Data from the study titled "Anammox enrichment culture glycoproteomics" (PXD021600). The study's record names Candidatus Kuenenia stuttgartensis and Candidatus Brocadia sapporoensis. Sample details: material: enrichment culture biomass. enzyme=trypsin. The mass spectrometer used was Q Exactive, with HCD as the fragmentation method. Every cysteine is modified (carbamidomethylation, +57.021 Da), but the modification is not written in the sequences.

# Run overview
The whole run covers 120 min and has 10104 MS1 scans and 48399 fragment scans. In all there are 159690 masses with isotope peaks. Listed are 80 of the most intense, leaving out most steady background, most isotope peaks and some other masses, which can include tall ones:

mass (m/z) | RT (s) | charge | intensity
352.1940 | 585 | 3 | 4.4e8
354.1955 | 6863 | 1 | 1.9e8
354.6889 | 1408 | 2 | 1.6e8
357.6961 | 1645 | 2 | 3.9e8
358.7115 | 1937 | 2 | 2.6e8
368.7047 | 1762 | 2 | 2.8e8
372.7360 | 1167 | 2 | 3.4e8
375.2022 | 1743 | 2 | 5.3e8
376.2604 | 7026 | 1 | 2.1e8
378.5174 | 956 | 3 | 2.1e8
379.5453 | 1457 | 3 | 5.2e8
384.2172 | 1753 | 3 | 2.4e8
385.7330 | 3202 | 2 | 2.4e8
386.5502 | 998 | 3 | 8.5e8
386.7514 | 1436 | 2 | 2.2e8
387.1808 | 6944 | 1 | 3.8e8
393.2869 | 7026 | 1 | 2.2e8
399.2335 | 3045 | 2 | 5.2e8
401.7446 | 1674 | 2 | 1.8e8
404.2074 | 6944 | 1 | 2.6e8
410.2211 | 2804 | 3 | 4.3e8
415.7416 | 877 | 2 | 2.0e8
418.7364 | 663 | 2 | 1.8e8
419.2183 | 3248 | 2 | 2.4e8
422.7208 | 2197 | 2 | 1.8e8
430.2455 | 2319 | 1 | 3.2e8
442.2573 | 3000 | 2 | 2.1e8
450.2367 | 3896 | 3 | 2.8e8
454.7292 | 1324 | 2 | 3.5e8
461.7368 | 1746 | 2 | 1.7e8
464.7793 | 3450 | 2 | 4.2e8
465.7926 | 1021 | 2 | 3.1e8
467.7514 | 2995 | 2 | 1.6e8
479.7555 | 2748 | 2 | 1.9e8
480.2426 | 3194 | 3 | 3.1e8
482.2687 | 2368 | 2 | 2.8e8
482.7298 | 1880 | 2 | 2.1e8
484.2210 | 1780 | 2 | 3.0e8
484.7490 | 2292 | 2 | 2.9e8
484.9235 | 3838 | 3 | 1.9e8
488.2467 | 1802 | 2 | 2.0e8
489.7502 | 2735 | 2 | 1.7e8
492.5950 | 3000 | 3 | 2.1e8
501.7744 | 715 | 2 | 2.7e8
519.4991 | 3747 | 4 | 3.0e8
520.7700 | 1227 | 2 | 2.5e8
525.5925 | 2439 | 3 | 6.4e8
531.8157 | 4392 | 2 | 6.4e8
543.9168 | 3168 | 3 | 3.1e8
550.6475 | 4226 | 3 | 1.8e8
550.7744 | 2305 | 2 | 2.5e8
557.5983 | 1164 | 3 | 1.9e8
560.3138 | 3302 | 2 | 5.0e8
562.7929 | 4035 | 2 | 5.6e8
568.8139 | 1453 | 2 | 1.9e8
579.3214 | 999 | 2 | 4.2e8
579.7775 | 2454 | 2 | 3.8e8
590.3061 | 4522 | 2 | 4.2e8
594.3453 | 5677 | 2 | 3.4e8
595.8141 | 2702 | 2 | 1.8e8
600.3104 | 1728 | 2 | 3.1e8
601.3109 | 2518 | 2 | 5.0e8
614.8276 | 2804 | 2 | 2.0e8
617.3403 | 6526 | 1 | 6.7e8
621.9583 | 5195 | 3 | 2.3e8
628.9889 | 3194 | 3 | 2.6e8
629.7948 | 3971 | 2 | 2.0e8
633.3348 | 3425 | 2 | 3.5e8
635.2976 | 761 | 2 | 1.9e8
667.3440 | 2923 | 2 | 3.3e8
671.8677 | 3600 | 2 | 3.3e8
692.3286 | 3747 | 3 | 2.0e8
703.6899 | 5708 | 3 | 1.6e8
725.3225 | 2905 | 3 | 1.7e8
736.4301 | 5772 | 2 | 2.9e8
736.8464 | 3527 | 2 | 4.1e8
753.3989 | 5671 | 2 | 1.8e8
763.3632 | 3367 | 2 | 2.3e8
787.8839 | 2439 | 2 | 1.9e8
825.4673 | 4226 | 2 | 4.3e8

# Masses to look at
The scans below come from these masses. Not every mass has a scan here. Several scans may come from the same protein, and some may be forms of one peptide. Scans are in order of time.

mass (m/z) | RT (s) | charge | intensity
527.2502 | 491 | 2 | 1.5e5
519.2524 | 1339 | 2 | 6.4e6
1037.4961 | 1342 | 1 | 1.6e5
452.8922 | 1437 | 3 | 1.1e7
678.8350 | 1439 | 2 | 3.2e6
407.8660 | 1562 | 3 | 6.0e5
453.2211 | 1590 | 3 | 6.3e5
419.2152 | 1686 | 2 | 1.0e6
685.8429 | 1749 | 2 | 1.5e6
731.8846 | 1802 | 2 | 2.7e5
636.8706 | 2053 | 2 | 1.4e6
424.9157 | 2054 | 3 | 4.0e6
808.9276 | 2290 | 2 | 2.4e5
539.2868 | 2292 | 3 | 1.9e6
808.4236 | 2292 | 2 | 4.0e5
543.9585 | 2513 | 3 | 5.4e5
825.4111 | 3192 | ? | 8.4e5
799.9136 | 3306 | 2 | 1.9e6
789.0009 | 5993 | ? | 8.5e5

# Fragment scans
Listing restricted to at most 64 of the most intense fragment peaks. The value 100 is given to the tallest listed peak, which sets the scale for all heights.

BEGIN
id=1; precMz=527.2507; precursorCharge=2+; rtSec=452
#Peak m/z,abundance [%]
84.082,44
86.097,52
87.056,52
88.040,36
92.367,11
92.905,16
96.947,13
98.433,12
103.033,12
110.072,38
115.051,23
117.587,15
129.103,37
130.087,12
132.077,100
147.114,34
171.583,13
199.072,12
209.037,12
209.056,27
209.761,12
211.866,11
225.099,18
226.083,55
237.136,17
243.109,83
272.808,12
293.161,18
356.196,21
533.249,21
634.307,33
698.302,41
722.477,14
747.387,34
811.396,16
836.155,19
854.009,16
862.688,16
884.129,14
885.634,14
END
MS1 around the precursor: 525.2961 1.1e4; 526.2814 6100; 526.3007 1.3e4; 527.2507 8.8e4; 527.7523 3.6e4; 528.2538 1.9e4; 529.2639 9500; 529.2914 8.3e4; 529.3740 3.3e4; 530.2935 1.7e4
Best candidate: NQLTSM(+15.99)SEK
Conf.: fairly confident, 90%
Other candidates: n/a
Peak assignments:
147.114  y_1
698.302  y_6
811.396  y_7
243.109  b_2
356.196  b_3
129.103  y_1-H2O
130.087  y_1-NH3
634.307  y_6-CH4SO
225.099  b_2-H2O
226.083  b_2-NH3
87.056  a_1
84.082  imm K-NH3
86.097  imm L/I

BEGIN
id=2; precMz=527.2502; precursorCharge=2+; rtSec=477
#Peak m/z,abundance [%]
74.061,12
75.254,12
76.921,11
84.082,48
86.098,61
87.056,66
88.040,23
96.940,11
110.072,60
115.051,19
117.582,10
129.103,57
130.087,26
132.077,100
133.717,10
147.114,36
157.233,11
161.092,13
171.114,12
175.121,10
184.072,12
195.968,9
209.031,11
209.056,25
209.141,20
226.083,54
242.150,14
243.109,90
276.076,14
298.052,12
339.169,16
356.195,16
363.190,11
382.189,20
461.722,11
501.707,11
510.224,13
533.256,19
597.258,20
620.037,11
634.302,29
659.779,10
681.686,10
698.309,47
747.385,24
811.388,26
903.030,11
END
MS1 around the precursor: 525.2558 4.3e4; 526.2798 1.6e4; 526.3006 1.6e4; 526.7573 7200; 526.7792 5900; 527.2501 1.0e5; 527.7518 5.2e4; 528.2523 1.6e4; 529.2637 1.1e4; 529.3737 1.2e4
The same precursor as scan 1 and at about the same time. The peaks in common include scan 1's b_2, b_3, y_1, y_6 and y_7.
Best candidate: NQLTSM(+15.99)SEK
Conf.: confident, 99%
Other candidates: n/a
Peak assignments:
147.114  y_1
363.190  y_3
510.224  y_4
597.258  y_5
698.309  y_6
811.388  y_7
243.109  b_2
356.195  b_3
129.103  y_1-H2O
130.087  y_1-NH3
533.256  y_5-CH4SO
461.722  y_8-NH3^2+
226.083  b_2-NH3
339.169  b_3-NH3
87.056  a_1
242.150  int. QL
74.061  imm T
84.082  imm K-NH3
86.098  imm L/I

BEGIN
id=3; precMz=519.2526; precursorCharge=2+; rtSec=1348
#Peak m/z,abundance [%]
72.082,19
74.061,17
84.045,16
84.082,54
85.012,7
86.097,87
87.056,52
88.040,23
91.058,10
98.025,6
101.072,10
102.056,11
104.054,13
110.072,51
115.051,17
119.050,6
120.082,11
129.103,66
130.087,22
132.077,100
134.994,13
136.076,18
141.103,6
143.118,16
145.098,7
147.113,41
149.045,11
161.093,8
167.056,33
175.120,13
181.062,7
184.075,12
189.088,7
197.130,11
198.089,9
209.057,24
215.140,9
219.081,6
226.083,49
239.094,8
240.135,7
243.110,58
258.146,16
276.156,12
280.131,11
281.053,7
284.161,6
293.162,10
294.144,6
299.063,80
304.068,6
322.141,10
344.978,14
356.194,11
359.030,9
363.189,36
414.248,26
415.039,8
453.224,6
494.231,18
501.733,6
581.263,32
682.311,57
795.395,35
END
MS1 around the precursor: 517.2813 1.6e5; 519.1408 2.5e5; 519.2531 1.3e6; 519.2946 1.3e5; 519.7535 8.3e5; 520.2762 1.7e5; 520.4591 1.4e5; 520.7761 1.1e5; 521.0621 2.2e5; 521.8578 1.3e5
Relative to scan 2, the neutral mass is about 16.00 Da lighter. The peaks in common include that scan's b_2, b_3, y_1 and y_3. Shifted by that mass: that scan's y_4 to 494.231, y_5 to 581.263, y_6 to 682.311, y_7 to 795.395.
Best candidate: NQLTSMSEK
Conf.: confident, 99%
Other candidates: n/a
Peak assignments:
147.113  y_1
276.156  y_2
363.189  y_3
494.231  y_4
581.263  y_5
682.311  y_6
795.395  y_7
243.110  b_2
356.194  b_3
129.103  y_1-H2O
130.087  y_1-NH3
258.146  y_2-H2O
453.224  y_8-H2O^2+
226.083  b_2-NH3
87.056  a_1
74.061  imm T
84.045  imm E-H2O
84.082  imm K-NH3
86.097  imm L/I
101.072  imm Q
102.056  imm E
104.054  imm M

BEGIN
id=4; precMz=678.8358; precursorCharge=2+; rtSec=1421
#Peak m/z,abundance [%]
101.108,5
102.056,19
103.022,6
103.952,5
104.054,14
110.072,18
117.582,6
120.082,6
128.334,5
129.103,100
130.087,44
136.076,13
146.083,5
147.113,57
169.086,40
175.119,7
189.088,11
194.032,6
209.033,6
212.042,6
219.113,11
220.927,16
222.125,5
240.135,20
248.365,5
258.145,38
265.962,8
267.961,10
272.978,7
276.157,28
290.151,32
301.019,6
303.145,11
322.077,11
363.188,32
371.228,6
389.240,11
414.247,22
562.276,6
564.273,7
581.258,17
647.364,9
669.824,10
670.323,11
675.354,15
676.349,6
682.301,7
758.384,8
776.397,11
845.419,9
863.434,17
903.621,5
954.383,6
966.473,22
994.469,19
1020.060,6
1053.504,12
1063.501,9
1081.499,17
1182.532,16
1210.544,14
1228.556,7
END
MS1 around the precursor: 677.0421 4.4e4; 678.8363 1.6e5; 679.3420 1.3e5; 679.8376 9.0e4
Relative to scan 3, the neutral mass is about 319.17 Da heavier. The peaks in common include that scan's y_1, y_2, y_3, y_5 and y_6. Moved by the same mass: that scan's b_2 to 562.276 (b_4 here), b_3 to 675.354 (b_5 here).
Best candidate: YRNQLTSMSEK
Conf.: confident, 99%
Other candidates: n/a
Peak assignments:
147.113  y_1
276.157  y_2
363.188  y_3
581.258  y_5
682.301  y_6
562.276  b_4
675.354  b_5
776.397  b_6
863.434  b_7
994.469  b_8
1081.499  b_9
1210.544  b_10
129.103  y_1-H2O
130.087  y_1-NH3
258.145  y_2-H2O
303.145  b_2-NH3
758.384  b_6-H2O
845.419  b_7-H2O
1063.501  b_9-H2O
647.364  a_5
966.473  a_8
1053.504  a_9
669.824  precursor-H2O^2+
670.323  precursor-NH3^2+
189.088  int. TS
101.108  imm K
102.056  imm E
104.054  imm M
136.076  imm Y

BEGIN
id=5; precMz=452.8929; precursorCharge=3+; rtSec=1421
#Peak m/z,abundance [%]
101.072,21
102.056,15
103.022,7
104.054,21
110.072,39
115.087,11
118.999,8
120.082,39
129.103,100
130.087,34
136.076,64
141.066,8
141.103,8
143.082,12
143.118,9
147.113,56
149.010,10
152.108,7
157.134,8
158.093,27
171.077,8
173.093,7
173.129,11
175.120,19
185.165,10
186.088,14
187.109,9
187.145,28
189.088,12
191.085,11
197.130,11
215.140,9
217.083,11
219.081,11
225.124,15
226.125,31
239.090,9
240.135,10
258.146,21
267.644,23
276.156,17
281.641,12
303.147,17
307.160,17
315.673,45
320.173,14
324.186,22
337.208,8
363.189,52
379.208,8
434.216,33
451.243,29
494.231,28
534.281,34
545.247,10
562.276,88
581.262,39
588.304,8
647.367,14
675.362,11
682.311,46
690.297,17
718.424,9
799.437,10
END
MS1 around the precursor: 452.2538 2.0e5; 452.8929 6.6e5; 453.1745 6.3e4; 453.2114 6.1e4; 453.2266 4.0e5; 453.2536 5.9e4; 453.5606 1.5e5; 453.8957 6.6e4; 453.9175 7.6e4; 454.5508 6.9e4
The same neutral mass as scan 4, at another charge and at about the same time. Shared peaks include scan 4's b_4, b_5, y_1, y_2, y_3, y_5 and y_6.
Best candidate: YRNQLTSMSEK
Conf.: confident, 99%
Other candidates: n/a
Peak assignments:
147.113  y_1
276.156  y_2
363.189  y_3
494.231  y_4
581.262  y_5
682.311  y_6
320.173  b_2
434.216  b_3
562.276  b_4
281.641  b_4^2+
675.362  b_5
129.103  y_1-H2O
130.087  y_1-NH3
258.146  y_2-H2O
173.093  y_3-H2O^2+
588.304  y_10-H2O^2+
303.147  b_2-NH3
545.247  b_4-NH3
534.281  a_4
647.367  a_5
171.077  int. TS-H2O
187.145  int. LT-CO
189.088  int. TS
191.085  int. SM-CO
197.130  int. LT-H2O
215.140  int. LT
217.083  int. SE
219.081  int. SM
101.072  imm Q
102.056  imm E
104.054  imm M
136.076  imm Y

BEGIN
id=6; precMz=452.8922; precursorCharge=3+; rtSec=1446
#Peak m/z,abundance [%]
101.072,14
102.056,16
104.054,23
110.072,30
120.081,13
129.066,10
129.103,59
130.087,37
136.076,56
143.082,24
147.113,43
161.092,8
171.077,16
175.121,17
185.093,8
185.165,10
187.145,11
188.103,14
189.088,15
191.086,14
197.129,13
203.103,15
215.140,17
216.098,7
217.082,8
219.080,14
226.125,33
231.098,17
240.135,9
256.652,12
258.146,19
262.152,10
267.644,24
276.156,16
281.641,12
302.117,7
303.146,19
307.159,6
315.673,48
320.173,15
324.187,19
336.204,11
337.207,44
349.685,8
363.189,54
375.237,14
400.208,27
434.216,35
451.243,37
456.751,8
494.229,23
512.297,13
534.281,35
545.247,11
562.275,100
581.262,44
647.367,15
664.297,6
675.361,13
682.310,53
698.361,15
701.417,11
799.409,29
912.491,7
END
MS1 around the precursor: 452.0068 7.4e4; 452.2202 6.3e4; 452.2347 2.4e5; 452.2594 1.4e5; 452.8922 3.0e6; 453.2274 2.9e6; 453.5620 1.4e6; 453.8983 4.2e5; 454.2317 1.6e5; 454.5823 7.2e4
Same precursor as scan 5 and at about the same time. Recurring here: that scan's b_4^2+, b_5, y_1, y_2, y_3, y_4, y_5 and y_6.
Best candidate: YRNQLTSMSEK
Conf.: confident, 99%
Other candidates: n/a
Peak assignments:
147.113  y_1
276.156  y_2
363.189  y_3
494.229  y_4
581.262  y_5
682.310  y_6
320.173  b_2
434.216  b_3
562.275  b_4
281.641  b_4^2+
675.361  b_5
129.103  y_1-H2O
130.087  y_1-NH3
258.146  y_2-H2O
664.297  y_6-H2O
303.146  b_2-NH3
545.247  b_4-NH3
534.281  a_4
647.367  a_5
161.092  int. TS-CO
171.077  int. TS-H2O
187.145  int. LT-CO
189.088  int. TS
191.086  int. SM-CO
197.129  int. LT-H2O
215.140  int. LT
217.082  int. SE
219.080  int. SM
101.072  imm Q
102.056  imm E
104.054  imm M
136.076  imm Y
Probable co-eluting peptide: NTTEITGEHLSR (3+, m/z 453.23): y_1 175.121, b_2 216.098, y_2 262.152, y_3 375.237, y_4 512.297, y_6 698.361, y_7 799.409, y_8 912.491

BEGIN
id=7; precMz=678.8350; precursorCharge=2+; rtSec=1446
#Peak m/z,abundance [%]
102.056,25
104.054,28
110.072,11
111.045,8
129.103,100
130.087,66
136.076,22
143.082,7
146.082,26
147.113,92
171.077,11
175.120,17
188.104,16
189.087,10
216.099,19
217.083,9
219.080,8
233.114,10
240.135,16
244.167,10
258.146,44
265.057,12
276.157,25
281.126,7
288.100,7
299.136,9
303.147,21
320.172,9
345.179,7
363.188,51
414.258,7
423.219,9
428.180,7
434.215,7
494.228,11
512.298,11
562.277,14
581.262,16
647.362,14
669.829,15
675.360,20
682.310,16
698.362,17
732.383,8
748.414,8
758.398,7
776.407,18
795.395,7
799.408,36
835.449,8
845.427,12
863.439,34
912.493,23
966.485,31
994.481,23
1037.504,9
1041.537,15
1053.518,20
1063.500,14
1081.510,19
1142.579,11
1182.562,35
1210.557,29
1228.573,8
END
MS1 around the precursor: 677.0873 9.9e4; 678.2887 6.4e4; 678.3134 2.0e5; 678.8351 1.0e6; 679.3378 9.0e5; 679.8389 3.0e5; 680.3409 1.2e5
Same neutral mass as scan 6, at another charge and at about the same time. Recurring here: that scan's b_4, b_5, y_1, y_2, y_3, y_4, y_5 and y_6.
Best candidate: YRNQLTSMSEK
Conf.: confident, 99%
Other candidates: n/a
Peak assignments:
147.113  y_1
276.157  y_2
363.188  y_3
494.228  y_4
581.262  y_5
682.310  y_6
795.395  y_7
1037.504  y_9
320.172  b_2
434.215  b_3
562.277  b_4
675.360  b_5
776.407  b_6
863.439  b_7
994.481  b_8
1081.510  b_9
1210.557  b_10
129.103  y_1-H2O
130.087  y_1-NH3
258.146  y_2-H2O
345.179  y_3-H2O
303.147  b_2-NH3
758.398  b_6-H2O
845.427  b_7-H2O
423.219  b_7-H2O^2+
1063.500  b_9-H2O
647.362  a_5
748.414  a_6
835.449  a_7
966.485  a_8
1053.518  a_9
1182.562  a_10
669.829  precursor-H2O^2+
171.077  int. TS-H2O
189.087  int. TS
217.083  int. SE
219.080  int. SM
512.298  int. RNQL
102.056  imm E
104.054  imm M
136.076  imm Y

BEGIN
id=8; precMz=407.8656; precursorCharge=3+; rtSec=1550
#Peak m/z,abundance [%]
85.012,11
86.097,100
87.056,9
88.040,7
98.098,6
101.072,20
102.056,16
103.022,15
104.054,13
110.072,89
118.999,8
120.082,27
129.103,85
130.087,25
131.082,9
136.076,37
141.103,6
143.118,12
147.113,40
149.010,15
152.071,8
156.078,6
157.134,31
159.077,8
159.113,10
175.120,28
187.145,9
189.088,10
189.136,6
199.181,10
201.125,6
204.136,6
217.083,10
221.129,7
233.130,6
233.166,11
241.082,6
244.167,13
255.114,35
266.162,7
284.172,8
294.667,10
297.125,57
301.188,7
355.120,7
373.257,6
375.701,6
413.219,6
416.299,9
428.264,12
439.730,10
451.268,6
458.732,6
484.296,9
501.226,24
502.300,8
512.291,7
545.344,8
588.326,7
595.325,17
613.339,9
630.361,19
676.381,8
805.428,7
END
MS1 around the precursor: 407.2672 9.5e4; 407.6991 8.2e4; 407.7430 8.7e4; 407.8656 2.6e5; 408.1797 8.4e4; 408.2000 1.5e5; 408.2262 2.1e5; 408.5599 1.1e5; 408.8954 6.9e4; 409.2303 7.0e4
Best candidate: ASEEEMEKLR
Conf.: confident, 99%
Other candidates: n/a
Peak assignments:
175.120  y_1
416.299  y_3
545.344  y_4
676.381  y_5
805.428  y_6
159.077  b_2
458.732  y_7-H2O^2+
131.082  a_2
86.097  imm L/I
102.056  imm E
104.054  imm M

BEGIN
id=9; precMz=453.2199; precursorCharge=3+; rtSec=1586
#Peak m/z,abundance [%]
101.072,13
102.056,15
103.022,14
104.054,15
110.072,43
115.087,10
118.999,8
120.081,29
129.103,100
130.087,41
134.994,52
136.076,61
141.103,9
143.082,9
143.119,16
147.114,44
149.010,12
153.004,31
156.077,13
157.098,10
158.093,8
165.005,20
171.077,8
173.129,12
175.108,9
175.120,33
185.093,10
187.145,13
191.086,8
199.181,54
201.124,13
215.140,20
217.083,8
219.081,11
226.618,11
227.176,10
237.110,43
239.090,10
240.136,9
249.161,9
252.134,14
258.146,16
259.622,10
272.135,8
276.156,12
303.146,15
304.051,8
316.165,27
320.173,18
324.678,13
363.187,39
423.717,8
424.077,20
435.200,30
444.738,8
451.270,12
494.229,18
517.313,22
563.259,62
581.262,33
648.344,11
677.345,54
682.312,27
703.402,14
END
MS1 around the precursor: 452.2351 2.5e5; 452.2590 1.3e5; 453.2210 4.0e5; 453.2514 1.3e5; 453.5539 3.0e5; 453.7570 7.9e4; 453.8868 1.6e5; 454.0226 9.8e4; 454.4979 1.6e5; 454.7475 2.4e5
Against scan 4, the neutral mass is about 0.98 Da heavier. Shared peaks include that scan's y_1, y_2, y_3, y_5 and y_6. Moved by the same mass: scan 4's b_4 to 563.259.
Best candidate: YRN(+0.98)QLTSMSEK
Conf.: confident, 98%
Other candidates: n/a
Peak assignments:
147.114  y_1
276.156  y_2
363.187  y_3
494.229  y_4
581.262  y_5
682.312  y_6
320.173  b_2
435.200  b_3
563.259  b_4
129.103  y_1-H2O
130.087  y_1-NH3
258.146  y_2-H2O
303.146  b_2-NH3
101.072  imm Q
102.056  imm E
104.054  imm M
136.076  imm Y

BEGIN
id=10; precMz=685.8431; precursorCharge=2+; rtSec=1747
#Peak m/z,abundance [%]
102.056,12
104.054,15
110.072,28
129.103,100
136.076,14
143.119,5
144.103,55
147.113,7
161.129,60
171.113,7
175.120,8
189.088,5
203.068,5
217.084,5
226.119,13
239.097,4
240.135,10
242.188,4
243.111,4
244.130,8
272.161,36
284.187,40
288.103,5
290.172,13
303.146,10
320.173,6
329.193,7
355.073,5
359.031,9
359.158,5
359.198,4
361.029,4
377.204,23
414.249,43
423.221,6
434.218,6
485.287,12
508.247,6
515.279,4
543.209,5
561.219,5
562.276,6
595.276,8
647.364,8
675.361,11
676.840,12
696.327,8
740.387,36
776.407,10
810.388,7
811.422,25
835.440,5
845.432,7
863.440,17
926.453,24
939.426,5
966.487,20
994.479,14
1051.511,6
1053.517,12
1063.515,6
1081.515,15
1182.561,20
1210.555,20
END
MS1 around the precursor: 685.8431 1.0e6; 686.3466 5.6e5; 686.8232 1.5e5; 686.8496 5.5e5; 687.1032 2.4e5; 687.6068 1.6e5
Relative to scan 4, this peptide measures about 14.01 Da heavier. Recurring here: scan 4's b_4, b_5, b_6, b_7, b_8, b_9 and b_10. Shifted by that mass: scan 4's y_1 to 161.129, y_2 to 290.172, y_3 to 377.204, y_5 to 595.276, y_6 to 696.327.
Best candidate: YRNQLTSMSEK(+14.02)
Conf.: fairly confident, 85%
Other candidates: YRNQLTSMSE(+14.02)K, doubtful, 5%
Peak assignments (top candidate):
161.129  y_1
290.172  y_2
377.204  y_3
508.247  y_4
595.276  y_5
696.327  y_6
1051.511  y_9
320.173  b_2
434.218  b_3
562.276  b_4
675.361  b_5
776.407  b_6
863.440  b_7
994.479  b_8
1081.515  b_9
1210.555  b_10
143.119  y_1-H2O
144.103  y_1-NH3
272.161  y_2-H2O
359.198  y_3-H2O
303.146  b_2-NH3
845.432  b_7-H2O
423.221  b_7-H2O^2+
647.364  a_5
966.487  a_8
1053.517  a_9
1182.561  a_10
676.840  precursor-H2O^2+
189.088  int. TS
217.084  int. SE
243.111  int. NQ
102.056  imm E
104.054  imm M
136.076  imm Y

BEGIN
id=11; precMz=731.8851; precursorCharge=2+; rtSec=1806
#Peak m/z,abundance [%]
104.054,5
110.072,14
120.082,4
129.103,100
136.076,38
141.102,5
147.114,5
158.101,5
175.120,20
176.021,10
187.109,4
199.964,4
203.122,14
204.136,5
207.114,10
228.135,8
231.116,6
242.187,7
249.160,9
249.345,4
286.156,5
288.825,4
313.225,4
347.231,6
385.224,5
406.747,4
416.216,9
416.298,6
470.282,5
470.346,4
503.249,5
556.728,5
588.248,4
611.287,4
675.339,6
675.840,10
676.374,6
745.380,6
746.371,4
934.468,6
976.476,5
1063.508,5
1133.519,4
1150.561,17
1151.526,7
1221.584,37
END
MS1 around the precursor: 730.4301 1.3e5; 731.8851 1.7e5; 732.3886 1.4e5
Relative to scan 8, the neutral mass is about 241.18 Da heavier. Recurring here: that scan's y_1, y_3 and y_5.
Best candidate: IKASEEEMEKLR
Conf.: confident, 99%
Other candidates: n/a
Peak assignments:
175.120  y_1
416.298  y_3
676.374  y_5
934.468  y_7
1063.508  y_8
1150.561  y_9
1221.584  y_10
611.287  y_10^2+
675.339  y_11^2+
242.187  b_2
313.225  b_3
1133.519  y_9-NH3
416.216  int. KASE
104.054  imm M

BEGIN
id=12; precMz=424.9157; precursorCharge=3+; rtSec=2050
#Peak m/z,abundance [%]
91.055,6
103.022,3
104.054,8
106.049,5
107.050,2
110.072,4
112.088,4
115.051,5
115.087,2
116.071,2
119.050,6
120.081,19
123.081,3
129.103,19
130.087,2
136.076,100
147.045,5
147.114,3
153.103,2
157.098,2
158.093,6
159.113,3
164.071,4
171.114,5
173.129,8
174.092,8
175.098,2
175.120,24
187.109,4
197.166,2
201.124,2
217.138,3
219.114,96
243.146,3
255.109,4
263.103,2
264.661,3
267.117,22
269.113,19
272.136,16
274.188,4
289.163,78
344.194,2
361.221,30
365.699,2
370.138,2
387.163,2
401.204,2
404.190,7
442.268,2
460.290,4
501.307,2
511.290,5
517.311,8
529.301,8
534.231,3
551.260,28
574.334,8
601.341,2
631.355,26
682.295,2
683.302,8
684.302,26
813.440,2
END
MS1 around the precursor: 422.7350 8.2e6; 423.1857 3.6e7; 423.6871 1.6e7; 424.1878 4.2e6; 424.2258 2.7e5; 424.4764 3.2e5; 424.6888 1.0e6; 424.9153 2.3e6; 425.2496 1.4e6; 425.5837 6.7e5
Best candidate: KLAESIGGGVSVR
Conf.: confident, 99%
Other candidates: n/a
Peak assignments:
175.120  y_1
274.188  y_2
361.221  y_3
460.290  y_4
517.311  y_5
574.334  y_6
631.355  y_7
442.268  b_4
529.301  b_5
158.093  y_1-NH3
344.194  y_3-NH3
511.290  b_5-H2O
501.307  a_5
112.088  imm R-NH3

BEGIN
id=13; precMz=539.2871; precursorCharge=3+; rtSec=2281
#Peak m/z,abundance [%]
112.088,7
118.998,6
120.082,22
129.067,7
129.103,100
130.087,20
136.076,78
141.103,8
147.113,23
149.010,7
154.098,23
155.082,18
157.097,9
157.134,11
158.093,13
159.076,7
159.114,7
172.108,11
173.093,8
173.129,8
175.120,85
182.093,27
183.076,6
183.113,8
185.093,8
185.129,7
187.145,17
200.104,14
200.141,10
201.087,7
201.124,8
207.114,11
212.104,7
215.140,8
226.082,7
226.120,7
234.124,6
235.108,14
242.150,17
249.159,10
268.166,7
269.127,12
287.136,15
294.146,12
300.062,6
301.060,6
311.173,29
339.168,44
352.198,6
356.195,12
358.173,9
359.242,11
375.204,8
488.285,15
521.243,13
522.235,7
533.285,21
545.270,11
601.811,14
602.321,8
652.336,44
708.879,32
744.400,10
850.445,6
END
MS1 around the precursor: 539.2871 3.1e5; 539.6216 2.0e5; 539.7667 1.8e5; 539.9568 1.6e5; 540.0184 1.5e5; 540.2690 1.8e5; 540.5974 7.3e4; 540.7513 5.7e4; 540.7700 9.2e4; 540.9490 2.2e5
Best candidate: QAITIRDQSDEIAR
Conf.: confident, 99%
Other candidates: n/a
Peak assignments:
175.120  y_1
359.242  y_3
488.285  y_4
545.270  y_9^2+
601.811  y_10^2+
652.336  y_11^2+
708.879  y_12^2+
744.400  y_13^2+
200.104  b_2
158.093  y_1-NH3
182.093  b_2-H2O
183.076  b_2-NH3
172.108  a_2
533.285  precursor-H2O^3+
112.088  imm R-NH3

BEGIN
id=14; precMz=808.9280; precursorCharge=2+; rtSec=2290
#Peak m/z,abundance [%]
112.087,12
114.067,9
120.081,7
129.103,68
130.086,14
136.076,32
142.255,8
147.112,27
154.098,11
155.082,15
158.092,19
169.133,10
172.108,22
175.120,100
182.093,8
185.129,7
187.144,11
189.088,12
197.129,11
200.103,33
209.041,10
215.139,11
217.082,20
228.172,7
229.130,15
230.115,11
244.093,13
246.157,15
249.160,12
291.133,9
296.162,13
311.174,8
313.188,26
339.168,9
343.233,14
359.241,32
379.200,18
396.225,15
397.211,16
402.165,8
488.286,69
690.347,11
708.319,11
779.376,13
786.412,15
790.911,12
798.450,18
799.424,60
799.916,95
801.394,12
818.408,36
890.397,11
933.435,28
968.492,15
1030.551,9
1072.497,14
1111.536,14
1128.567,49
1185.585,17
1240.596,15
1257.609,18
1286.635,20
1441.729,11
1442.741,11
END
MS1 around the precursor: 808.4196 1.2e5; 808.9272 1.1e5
Best candidate: QAITIRDQSDEIAR at M+1
Conf.: confident, 99%
Other candidates: n/a
Peak assignments:
175.120  y_1
246.157  y_2
359.241  y_3
488.286  y_4
690.347  y_6
818.408  y_7
933.435  y_8
200.103  b_2
313.188  b_3
798.450  b_7
1128.567  b_10
1257.609  b_11
1441.729  b_13
158.092  y_1-NH3
229.130  y_2-NH3
1072.497  y_9-NH3
1185.585  y_10-NH3
1286.635  y_11-NH3
182.093  b_2-H2O
296.162  b_3-NH3
396.225  b_4-H2O
397.211  b_4-NH3
1111.536  b_10-NH3
1240.596  b_11-NH3
172.108  a_2
799.424  precursor-H2O^2+
799.916  precursor-NH3^2+
185.129  int. AI
187.144  int. IT-CO
197.129  int. IT-H2O
215.139  int. IT
244.093  int. DQ
112.087  imm R-NH3
1442.741  b_13 isotope

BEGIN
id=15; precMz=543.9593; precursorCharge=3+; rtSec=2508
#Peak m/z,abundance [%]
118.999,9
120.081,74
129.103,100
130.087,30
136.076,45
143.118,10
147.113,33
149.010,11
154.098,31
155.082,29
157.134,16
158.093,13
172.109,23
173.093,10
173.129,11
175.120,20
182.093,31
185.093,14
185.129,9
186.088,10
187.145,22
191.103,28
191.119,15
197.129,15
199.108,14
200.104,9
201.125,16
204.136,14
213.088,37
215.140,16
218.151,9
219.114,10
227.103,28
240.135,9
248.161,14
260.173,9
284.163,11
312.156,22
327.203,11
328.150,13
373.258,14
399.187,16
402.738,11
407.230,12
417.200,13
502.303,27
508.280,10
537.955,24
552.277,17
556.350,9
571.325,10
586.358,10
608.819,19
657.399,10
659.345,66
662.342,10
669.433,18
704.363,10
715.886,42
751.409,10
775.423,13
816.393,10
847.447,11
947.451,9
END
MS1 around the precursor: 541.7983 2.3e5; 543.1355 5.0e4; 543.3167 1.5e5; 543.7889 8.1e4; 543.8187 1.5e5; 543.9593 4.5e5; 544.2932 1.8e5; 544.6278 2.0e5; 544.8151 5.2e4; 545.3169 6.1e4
Best candidate: QAITIRDQSDEIAR(+14.02)
Conf.: doubtful, 35%
Other candidates: QAITIRDQSDE(+14.02)IAR, doubtful, 20%
Peak assignments (top candidate):
260.173  y_2
373.258  y_3
502.303  y_4
704.363  y_6
947.451  y_8
552.277  y_9^2+
608.819  y_10^2+
659.345  y_11^2+
715.886  y_12^2+
751.409  y_13^2+
200.104  b_2
182.093  b_2-H2O
172.109  a_2
537.955  precursor-H2O^3+

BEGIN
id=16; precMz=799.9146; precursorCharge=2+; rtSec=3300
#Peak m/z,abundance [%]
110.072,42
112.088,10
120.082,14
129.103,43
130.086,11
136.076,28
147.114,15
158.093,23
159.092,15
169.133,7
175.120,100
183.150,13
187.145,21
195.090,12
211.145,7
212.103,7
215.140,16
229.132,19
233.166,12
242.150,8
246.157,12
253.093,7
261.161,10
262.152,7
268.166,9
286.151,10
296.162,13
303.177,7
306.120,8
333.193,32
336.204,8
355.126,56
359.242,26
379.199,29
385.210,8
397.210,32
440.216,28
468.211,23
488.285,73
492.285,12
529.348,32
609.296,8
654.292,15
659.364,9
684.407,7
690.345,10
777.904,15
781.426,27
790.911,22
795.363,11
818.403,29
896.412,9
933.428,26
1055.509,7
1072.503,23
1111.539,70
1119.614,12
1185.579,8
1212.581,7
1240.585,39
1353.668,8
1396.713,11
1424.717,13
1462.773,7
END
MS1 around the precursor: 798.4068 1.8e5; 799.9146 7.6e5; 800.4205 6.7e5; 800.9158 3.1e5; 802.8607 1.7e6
Against scan 13, the neutral mass is about 17.02 Da lighter. Shared peaks include scan 13's y_1, y_3 and y_4.
Best candidate: (-17.03)-QAITIRDQSDEIAR
Conf.: confident, 99%
Other candidates: n/a
Peak assignments:
175.120  y_1
246.157  y_2
359.242  y_3
488.285  y_4
690.345  y_6
818.403  y_7
933.428  y_8
296.162  b_3
397.210  b_4
781.426  b_7
1111.539  b_10
1240.585  b_11
1353.668  b_12
1424.717  b_13
158.093  y_1-NH3
229.132  y_2-NH3
1072.503  y_9-NH3
379.199  b_4-H2O
492.285  b_5-H2O
268.166  a_3
1396.713  a_13
790.911  precursor-H2O^2+
187.145  int. IT-CO
215.140  int. IT
112.088  imm R-NH3

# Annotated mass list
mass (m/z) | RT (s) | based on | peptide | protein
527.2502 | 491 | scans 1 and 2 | NQLTSM(+15.99)SEK | MotB
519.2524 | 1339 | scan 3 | NQLTSMSEK | MotB
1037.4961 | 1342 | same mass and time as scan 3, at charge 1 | NQLTSMSEK | MotB
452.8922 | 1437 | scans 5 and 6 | YRNQLTSMSEK | MotB
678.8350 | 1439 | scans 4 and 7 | YRNQLTSMSEK | MotB
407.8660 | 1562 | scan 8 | ASEEEMEKLR | MotB
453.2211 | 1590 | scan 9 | YRN(+0.98)QLTSMSEK | MotB
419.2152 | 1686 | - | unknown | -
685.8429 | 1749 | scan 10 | YRNQLTSMSEK(+14.02) (site uncertain) | MotB
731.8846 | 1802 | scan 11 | IKASEEEMEKLR | MotB
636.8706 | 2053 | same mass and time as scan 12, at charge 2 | KLAESIGGGVSVR | MotB
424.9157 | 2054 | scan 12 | KLAESIGGGVSVR | MotB
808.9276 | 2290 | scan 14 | QAITIRDQSDEIAR at M+1 | MotB
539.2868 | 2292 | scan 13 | QAITIRDQSDEIAR | MotB
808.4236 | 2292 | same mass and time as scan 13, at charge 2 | QAITIRDQSDEIAR | MotB
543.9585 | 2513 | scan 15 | QAITIRDQSDEIAR(+14.02) (only a guess) | MotB, if the peptide is right
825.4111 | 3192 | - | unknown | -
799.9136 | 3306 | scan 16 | (-17.03)-QAITIRDQSDEIAR | MotB
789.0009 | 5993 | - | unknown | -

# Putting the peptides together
- Scans 1, 2, 3, 4, 5, 6, 7, 8, 9, 10, 11, 12, 13, 14 and 16: 6 peptides of Flagellar motor rotation protein MotB (MotB, Q1PZJ0, Kuenenia stuttgartiensis). These scans cover residues 35-84 of its 223 residues. Scan 15 may belong here too.